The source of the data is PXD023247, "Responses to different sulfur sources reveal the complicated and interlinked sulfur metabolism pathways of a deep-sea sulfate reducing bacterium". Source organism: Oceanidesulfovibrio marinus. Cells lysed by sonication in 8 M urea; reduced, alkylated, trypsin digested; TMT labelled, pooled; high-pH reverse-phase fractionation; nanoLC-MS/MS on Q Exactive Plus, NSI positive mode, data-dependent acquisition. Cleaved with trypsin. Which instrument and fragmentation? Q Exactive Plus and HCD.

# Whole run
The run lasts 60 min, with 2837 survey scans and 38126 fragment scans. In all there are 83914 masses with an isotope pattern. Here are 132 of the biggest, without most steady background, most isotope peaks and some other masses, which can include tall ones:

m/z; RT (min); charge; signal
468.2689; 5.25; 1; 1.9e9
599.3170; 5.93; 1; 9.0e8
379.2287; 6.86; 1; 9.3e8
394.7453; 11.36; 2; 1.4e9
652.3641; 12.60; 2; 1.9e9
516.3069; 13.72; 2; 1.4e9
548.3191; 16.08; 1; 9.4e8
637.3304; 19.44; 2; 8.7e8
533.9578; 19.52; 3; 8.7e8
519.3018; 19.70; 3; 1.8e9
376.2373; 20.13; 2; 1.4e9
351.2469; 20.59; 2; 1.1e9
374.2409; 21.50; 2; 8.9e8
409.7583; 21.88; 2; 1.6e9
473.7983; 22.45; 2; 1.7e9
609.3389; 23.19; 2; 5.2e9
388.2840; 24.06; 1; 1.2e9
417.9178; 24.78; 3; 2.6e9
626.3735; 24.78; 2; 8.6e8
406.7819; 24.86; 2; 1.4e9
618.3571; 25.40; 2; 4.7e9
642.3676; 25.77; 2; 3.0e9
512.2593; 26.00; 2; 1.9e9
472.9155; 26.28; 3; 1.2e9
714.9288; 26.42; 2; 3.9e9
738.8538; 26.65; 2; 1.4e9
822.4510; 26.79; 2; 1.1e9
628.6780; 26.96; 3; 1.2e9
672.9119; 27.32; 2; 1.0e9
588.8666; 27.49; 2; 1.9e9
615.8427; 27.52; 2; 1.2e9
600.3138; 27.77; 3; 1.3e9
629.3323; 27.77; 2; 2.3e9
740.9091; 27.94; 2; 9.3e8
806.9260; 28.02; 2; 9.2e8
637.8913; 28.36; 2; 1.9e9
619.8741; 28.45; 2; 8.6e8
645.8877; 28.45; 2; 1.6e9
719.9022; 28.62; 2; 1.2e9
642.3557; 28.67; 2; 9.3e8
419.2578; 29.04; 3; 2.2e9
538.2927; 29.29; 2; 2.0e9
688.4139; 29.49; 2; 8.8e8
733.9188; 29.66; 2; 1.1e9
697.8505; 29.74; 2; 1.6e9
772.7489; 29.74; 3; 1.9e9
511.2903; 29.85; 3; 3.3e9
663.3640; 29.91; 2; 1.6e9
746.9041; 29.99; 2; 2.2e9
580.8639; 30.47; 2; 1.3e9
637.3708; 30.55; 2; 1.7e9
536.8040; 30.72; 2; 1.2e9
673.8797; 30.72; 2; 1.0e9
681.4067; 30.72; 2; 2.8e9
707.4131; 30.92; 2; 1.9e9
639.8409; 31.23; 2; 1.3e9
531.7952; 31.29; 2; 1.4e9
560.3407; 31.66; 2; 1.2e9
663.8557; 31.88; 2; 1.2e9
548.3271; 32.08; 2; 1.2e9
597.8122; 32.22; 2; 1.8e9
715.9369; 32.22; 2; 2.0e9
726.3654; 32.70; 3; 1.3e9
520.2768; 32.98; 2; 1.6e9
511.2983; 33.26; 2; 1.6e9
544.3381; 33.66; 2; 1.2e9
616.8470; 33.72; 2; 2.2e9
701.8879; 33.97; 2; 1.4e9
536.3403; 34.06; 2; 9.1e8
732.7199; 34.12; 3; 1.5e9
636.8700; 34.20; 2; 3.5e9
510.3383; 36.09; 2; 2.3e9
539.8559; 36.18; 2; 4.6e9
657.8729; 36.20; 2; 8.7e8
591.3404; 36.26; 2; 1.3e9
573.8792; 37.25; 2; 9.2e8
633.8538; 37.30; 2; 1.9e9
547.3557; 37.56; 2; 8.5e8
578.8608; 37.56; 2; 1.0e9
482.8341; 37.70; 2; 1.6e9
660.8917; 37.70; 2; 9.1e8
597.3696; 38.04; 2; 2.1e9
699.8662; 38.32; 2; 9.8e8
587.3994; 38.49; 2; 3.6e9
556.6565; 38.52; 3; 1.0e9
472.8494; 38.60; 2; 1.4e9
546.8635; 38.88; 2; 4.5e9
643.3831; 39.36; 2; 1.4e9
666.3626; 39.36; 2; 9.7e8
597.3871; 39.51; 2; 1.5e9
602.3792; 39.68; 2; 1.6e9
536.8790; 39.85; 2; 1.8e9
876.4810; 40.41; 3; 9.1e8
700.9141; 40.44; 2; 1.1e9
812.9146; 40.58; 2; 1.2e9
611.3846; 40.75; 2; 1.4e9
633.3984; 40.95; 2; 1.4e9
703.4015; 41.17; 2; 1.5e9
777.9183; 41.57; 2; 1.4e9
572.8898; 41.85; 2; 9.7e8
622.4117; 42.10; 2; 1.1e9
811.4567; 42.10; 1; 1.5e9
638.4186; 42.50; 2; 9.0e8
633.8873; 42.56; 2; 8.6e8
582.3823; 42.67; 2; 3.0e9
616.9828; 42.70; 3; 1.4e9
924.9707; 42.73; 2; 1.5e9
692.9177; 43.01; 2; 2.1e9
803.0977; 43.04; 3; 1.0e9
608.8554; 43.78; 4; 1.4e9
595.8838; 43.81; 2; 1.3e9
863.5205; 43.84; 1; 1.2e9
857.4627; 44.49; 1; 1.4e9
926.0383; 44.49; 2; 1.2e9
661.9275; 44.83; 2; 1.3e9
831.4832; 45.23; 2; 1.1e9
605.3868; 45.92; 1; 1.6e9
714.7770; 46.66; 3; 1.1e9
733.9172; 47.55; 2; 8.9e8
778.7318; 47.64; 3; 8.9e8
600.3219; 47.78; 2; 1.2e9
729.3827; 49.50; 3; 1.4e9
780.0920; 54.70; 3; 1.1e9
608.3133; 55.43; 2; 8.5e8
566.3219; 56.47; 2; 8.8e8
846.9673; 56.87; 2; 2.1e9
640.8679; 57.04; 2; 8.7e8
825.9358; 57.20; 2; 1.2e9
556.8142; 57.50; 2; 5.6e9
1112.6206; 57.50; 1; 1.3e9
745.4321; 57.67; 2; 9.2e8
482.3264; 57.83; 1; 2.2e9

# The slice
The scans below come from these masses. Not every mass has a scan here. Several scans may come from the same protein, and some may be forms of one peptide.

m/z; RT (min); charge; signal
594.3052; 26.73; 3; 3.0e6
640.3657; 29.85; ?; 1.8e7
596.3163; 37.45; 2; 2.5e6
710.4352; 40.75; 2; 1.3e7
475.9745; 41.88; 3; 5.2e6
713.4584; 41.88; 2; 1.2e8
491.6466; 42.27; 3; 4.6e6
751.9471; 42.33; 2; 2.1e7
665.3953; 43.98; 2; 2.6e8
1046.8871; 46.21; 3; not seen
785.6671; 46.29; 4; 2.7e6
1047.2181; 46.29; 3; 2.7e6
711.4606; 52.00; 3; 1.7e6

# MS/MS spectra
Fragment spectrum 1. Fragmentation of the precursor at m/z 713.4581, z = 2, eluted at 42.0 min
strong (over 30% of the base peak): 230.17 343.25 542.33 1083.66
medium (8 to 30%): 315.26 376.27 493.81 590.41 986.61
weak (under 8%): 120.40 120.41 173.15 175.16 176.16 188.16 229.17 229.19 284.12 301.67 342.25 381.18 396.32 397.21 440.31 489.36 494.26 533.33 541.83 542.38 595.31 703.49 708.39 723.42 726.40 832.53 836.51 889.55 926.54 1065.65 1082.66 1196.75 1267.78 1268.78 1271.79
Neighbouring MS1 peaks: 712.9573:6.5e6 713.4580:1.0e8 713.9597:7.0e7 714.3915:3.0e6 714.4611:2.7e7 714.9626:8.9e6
Ions assigned:
230.17 → whole tag
284.12 → int(PGE)
315.26 → a1
343.25 → b1
376.27 → y1
381.18 → int(PPGE)
397.21 → int(PGEI)
440.31 → b2
489.36 → y2
493.81 → y7^2
494.26 → int(PPGEI)
533.33 → y8-18^2
542.33 → y8^2
590.41 → y3
595.31 → int(PPGEIT)
703.49 → y4
723.42 → b5
832.53 → y5
836.51 → b6
889.55 → y6
986.61 → y7
1065.65 → y8-18
1083.66 → y8
Ranked matches: {"(tmt)-LPPGEITLK(tmt)": "99%"}

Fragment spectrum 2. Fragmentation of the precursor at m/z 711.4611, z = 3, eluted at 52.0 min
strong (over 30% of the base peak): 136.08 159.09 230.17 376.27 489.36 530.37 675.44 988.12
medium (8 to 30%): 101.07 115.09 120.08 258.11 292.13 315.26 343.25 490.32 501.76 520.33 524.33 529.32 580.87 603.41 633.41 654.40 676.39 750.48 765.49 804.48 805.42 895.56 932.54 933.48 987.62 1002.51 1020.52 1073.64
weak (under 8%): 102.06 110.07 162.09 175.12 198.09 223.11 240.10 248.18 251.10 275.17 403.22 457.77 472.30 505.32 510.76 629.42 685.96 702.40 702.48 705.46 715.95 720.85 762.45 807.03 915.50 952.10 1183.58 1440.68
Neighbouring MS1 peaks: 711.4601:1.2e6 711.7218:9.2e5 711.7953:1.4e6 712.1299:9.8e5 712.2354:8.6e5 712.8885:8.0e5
Ions assigned:
102.06 → imm E
120.08 → imm F
230.17 → whole tag
315.26 → a1
343.25 → b1
376.27 → y1
490.32 → b2
520.33 → y3
530.37 → b5^2
603.41 → b3
629.42 → b7^2
633.41 → y4
685.96 → b8^2
702.48 → b4
705.46 → parent-18^3
715.95 → y9^2
750.48 → b9^2
762.45 → y5
765.49 → y10^2
807.03 → b10^2
895.56 → y12^2
1073.64 → y8
Ranked matches: {"(tmt)-IFIVK(tmt)PTIELGSK(tmt)": "99%"}

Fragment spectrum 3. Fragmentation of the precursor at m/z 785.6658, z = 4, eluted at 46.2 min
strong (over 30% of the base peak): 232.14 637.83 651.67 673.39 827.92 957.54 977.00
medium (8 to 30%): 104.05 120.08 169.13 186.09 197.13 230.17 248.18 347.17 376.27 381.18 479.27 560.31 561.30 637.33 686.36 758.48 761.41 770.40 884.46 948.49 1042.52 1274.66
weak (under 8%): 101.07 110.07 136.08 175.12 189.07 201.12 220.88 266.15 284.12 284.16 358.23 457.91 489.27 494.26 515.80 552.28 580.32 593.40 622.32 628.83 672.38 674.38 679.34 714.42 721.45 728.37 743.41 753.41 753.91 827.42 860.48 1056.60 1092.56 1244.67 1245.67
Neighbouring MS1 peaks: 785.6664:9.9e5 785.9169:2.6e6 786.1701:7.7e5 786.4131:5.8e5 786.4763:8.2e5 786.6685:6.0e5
Ions assigned:
101.07 → imm Q
104.05 → imm M
169.13 → int(VP-28)
175.12 → y1
186.09 → int(QG)
189.07 → int(GM)
197.13 → int(VP)
201.12 → int(SI)
230.17 → whole tag
232.14 → y2
266.15 → int(PPA)
284.12 → int(PAD)
284.16 → int(PVS)
347.17 → y3
381.18 → int(DPPA)
479.27 → y9^2
494.26 → int(PPADI)
515.80 → b5^2
561.30 → y5
580.32 → b6^2
622.32 → int(PPADIQ)
628.83 → b7-18^2
637.83 → b7^2
674.38 → y6
686.36 → b8^2
743.41 → y14^2
761.41 → y7
770.40 → b10^2
827.92 → b11^2
860.48 → y8
884.46 → b12^2
948.49 → b13^2
957.54 → y9
977.00 → b14^2
1042.52 → b15^2
1056.60 → y10
1244.67 → y12
1245.67 → y12+i
1274.66 → b7
Ranked matches: {"(tmt)-AQEK(tmt)DEDPPADIQGMVPVSITIN(deam)GR": "99%"}

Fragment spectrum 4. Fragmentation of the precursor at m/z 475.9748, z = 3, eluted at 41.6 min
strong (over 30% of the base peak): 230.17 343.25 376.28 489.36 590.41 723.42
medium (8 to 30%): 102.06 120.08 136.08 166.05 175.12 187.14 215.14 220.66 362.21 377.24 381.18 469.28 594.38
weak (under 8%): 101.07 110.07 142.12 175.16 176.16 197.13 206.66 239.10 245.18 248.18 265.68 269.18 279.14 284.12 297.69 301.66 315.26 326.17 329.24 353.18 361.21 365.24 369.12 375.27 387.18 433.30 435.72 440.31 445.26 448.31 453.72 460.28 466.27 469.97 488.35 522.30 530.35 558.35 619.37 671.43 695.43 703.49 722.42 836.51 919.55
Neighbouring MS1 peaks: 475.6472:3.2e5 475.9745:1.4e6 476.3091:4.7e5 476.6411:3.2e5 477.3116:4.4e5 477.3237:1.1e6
The same neutral mass as scan 1, at another charge and at about the same time. The peaks in common include that scan's b1, b2, b5, b6, y1, y2, y3 and y4.
Ions assigned:
102.06 → imm E
187.14 → int(IT-28)
197.13 → int(IT-18)
215.14 → int(IT)
230.17 → whole tag
245.18 → y2^2
284.12 → int(PGE)
315.26 → a1
343.25 → b1
376.28 → y1
381.18 → int(PPGE)
440.31 → b2
469.97 → parent-18^3
489.36 → y2
590.41 → y3
594.38 → b4
695.43 → a5
703.49 → y4
723.42 → b5
836.51 → b6
919.55 → b7-18
Ranked matches: {"(tmt)-LPPGEITLK(tmt)": "99%"}

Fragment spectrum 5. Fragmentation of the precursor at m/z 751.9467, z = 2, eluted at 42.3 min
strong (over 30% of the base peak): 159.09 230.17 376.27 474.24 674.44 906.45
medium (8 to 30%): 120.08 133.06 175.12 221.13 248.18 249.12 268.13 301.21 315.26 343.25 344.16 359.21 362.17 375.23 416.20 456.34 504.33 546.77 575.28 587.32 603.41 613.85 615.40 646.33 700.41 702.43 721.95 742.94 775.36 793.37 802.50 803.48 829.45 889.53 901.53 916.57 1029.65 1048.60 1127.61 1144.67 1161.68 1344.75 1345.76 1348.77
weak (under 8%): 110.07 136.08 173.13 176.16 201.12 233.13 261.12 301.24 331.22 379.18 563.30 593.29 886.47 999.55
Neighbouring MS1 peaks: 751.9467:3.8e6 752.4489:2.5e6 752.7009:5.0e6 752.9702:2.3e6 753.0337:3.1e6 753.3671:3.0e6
Ions assigned:
230.17 → whole tag
331.22 → a1
359.21 → b1
376.27 → y1
474.24 → b2
504.33 → y2
587.32 → b3
674.44 → y4
700.41 → b4
742.94 → parent-18^2
803.48 → y5
829.45 → b5
886.47 → b6
916.57 → y6
999.55 → b7
1029.65 → y7
1127.61 → b8
1144.67 → y8
Ranked matches: {"(tmt)-EDILEGLQK(tmt)": "99%"}

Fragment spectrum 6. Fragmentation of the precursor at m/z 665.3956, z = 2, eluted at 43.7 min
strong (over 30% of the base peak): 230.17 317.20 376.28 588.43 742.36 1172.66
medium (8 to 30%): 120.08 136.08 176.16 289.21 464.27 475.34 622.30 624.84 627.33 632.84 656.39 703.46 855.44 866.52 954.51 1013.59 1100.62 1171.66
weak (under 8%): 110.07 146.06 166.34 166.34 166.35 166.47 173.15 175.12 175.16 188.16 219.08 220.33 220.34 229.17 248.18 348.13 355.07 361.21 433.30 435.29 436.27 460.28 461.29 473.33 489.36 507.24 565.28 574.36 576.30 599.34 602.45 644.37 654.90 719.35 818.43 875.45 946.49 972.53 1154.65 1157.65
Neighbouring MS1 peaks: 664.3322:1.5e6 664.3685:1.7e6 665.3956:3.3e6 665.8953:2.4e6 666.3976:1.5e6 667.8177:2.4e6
Ions assigned:
120.08 → imm F
136.08 → imm Y
230.17 → whole tag
289.21 → a1
317.20 → b1
376.28 → y1
436.27 → a2
464.27 → b2
475.34 → y2
588.43 → y3
599.34 → a3
627.33 → b3
656.39 → parent-18^2
703.46 → y4
742.36 → b4
855.44 → b5
866.52 → y5
954.51 → b6
1013.59 → y6
Ranked matches: {"(tmt)-SFYDLVK(tmt)": "99%"}

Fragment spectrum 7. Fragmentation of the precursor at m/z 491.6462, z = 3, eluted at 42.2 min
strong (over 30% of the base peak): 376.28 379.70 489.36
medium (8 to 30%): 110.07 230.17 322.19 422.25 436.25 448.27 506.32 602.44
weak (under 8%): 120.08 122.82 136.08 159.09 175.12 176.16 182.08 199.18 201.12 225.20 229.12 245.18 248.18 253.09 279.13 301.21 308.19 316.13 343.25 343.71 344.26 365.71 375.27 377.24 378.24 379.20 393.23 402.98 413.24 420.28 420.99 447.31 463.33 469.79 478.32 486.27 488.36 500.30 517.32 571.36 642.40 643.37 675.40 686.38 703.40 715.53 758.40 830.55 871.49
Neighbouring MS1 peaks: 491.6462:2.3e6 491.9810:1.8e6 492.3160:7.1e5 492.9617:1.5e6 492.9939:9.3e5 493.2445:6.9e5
Ions assigned:
110.07 → imm H
136.08 → imm Y
201.12 → int(DL-28)
229.12 → int(DL)
230.17 → whole tag
245.18 → y2^2
253.09 → int(HD)
322.19 → b3^2
376.28 → y1
379.70 → b4^2
393.23 → b1
436.25 → b5^2
478.32 → a2
489.36 → y2
506.32 → b2
602.44 → y3
643.37 → b3
715.53 → y4
758.40 → b4
830.55 → y5
871.49 → b5
Ranked matches: {"(tmt)-YIHDLLLK(tmt)": "99%"}

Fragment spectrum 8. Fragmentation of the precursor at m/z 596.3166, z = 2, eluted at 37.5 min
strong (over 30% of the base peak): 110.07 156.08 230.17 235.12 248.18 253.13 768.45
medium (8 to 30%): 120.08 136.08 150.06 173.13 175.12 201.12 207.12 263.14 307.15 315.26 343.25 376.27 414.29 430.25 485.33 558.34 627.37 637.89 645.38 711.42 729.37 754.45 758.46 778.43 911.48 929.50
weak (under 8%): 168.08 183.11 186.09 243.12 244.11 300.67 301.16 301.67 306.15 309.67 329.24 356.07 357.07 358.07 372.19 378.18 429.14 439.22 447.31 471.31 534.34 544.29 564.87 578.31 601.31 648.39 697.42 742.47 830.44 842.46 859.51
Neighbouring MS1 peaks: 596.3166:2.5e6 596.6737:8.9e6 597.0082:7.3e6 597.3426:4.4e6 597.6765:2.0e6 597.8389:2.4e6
Ions assigned:
150.06 → y1
230.17 → whole tag
263.14 → y2
544.29 → b3
601.31 → b4
729.37 → b5
842.46 → b6
911.48 → b7-18
Ranked matches: {"(tmt)-AENGQLSLM": "90%"}

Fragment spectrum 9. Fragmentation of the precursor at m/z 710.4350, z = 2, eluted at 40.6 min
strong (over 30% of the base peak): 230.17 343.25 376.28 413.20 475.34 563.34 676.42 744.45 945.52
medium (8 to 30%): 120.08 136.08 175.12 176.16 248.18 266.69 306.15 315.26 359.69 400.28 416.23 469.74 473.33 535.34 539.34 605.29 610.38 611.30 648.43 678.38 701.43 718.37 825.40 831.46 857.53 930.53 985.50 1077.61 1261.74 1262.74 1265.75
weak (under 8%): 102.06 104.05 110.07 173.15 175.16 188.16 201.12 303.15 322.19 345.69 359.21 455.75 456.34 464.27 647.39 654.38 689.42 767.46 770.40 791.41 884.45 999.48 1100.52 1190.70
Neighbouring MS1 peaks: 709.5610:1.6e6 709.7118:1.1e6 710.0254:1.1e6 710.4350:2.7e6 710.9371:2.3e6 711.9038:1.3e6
Ions assigned:
136.08 → imm Y
230.17 → whole tag
315.26 → a1
343.25 → b1
376.28 → y1
400.28 → b2
475.34 → y2
535.34 → a3
563.34 → b3
647.39 → y4
648.43 → a4
676.42 → b4
701.43 → parent-18^2
744.45 → y5
857.53 → y6
945.52 → b7
1077.61 → y8
Ranked matches: {"(tmt)-LGYLPGDVK(tmt)": "99%"}

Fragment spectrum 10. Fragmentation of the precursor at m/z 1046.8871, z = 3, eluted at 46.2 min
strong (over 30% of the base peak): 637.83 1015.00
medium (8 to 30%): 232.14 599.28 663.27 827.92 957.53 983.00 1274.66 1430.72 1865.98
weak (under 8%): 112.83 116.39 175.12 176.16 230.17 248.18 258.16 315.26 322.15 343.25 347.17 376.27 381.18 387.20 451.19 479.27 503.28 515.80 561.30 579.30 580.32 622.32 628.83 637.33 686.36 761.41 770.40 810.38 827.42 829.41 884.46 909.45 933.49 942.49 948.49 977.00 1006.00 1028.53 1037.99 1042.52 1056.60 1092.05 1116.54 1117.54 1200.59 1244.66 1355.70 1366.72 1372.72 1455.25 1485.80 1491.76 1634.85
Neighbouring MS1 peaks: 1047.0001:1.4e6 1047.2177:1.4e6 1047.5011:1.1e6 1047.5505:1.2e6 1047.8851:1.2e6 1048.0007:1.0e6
Compared with scan 3, this peptide measures about 0.99 Da lighter. Recurring here: scan 3's b10^2, b11^2, b12^2, b13^2, b14^2, b15^2, y1 and y2.
Ions assigned:
175.12 → y1
230.17 → whole tag
232.14 → y2
381.18 → int(DPPA)
515.80 → b5^2
580.32 → b6^2
622.32 → int(PPADIQ)
628.83 → b7-18^2
637.83 → b7^2
686.36 → b8^2
770.40 → b10^2
827.92 → b11^2
884.46 → b12^2
948.49 → b13^2
977.00 → b14^2
1042.52 → b15^2
1092.05 → b16^2
1274.66 → b7
1355.70 → y23^2
Ranked matches: {"(tmt)-AQEK(tmt)DEDPPADIQGMVPVSITINGR": "99%"}

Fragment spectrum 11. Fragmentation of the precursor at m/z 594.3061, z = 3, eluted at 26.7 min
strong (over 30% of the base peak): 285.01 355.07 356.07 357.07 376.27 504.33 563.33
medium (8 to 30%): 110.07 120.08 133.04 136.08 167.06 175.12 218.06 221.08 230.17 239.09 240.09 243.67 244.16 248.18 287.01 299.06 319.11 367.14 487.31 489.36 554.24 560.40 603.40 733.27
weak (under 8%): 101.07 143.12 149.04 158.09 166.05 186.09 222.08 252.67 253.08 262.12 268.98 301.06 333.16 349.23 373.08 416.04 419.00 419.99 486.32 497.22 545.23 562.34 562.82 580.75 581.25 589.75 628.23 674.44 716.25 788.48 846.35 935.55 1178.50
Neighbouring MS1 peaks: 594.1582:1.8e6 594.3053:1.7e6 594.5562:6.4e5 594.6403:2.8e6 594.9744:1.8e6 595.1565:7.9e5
Ions assigned:
101.07 → imm Q
110.07 → imm H
120.08 → imm F
133.04 → a1
136.08 → imm Y
158.09 → int(NA-28)
186.09 → int(NA)
218.06 → b2
230.17 → whole tag
244.16 → y2-17^2
252.67 → y2^2
262.12 → int(FN)
319.11 → b3
333.16 → int(FNA)
367.14 → b6^2
376.27 → y1
486.32 → y2-18
487.31 → y2-17
497.22 → b8^2
504.33 → y2
545.23 → b9-18^2
554.24 → b9^2
580.75 → b10-18^2
581.25 → b10-17^2
589.75 → b10^2
603.40 → y3
674.44 → y4
716.25 → b6-17
733.27 → b6
788.48 → y5
846.35 → b7
935.55 → y6
1178.50 → b10
Ranked matches: {"C(cam)GTYNHIFNAVQK(tmt)": "99%"}

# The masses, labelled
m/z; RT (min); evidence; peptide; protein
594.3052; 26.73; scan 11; C(cam)GTYNHIFNAVQK(tmt); (2Fe-2S)-binding protein (A0ABX6NFI6)
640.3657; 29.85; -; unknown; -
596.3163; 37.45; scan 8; (tmt)-AENGQLSLM; Beta sliding clamp (A0A6P1ZNG6)
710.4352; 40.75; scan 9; (tmt)-LGYLPGDVK(tmt); Phosphate starvation-inducible protein PhoH (A0A6P1ZCR4)
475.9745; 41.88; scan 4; (tmt)-LPPGEITLK(tmt); Beta sliding clamp (A0A6P1ZNG6)
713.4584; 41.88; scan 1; (tmt)-LPPGEITLK(tmt); Beta sliding clamp (A0A6P1ZNG6)
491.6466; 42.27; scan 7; (tmt)-YIHDLLLK(tmt); Phosphate starvation-inducible protein PhoH (A0A6P1ZCR4)
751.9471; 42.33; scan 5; (tmt)-EDILEGLQK(tmt); Beta sliding clamp (A0A6P1ZNG6)
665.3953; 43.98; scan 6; (tmt)-SFYDLVK(tmt); Beta sliding clamp (A0A6P1ZNG6)
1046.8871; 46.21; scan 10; (tmt)-AQEK(tmt)DEDPPADIQGMVPVSITINGR; (2Fe-2S)-binding protein (A0ABX6NFI6)
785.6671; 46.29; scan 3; (tmt)-AQEK(tmt)DEDPPADIQGMVPVSITIN(deam)GR; (2Fe-2S)-binding protein (A0ABX6NFI6)
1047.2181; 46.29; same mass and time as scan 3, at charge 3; (tmt)-AQEK(tmt)DEDPPADIQGMVPVSITIN(deam)GR; (2Fe-2S)-binding protein (A0ABX6NFI6)
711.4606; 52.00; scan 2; (tmt)-IFIVK(tmt)PTIELGSK(tmt); Phosphate starvation-inducible protein PhoH (A0A6P1ZCR4)

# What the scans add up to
- Scans 1, 4, 5, 6 and 8: 4 peptides of Beta sliding clamp (DQK91_03980, A0A6P1ZNG6). These scans cover residues 8-16, 37-45, 73-79 and 81-89 of its 388 residues.
- Scans 2, 7 and 9: 3 peptides of Phosphate starvation-inducible protein PhoH (DQK91_19915, A0A6P1ZCR4). These scans cover residues 232-253 and 262-269 of its 396 residues.
- Scans 3, 10 and 11: 2 peptides of (2Fe-2S)-binding protein (E8L03_10670, A0ABX6NFI6). These scans cover residues 55-79 and 205-217 of its 223 residues.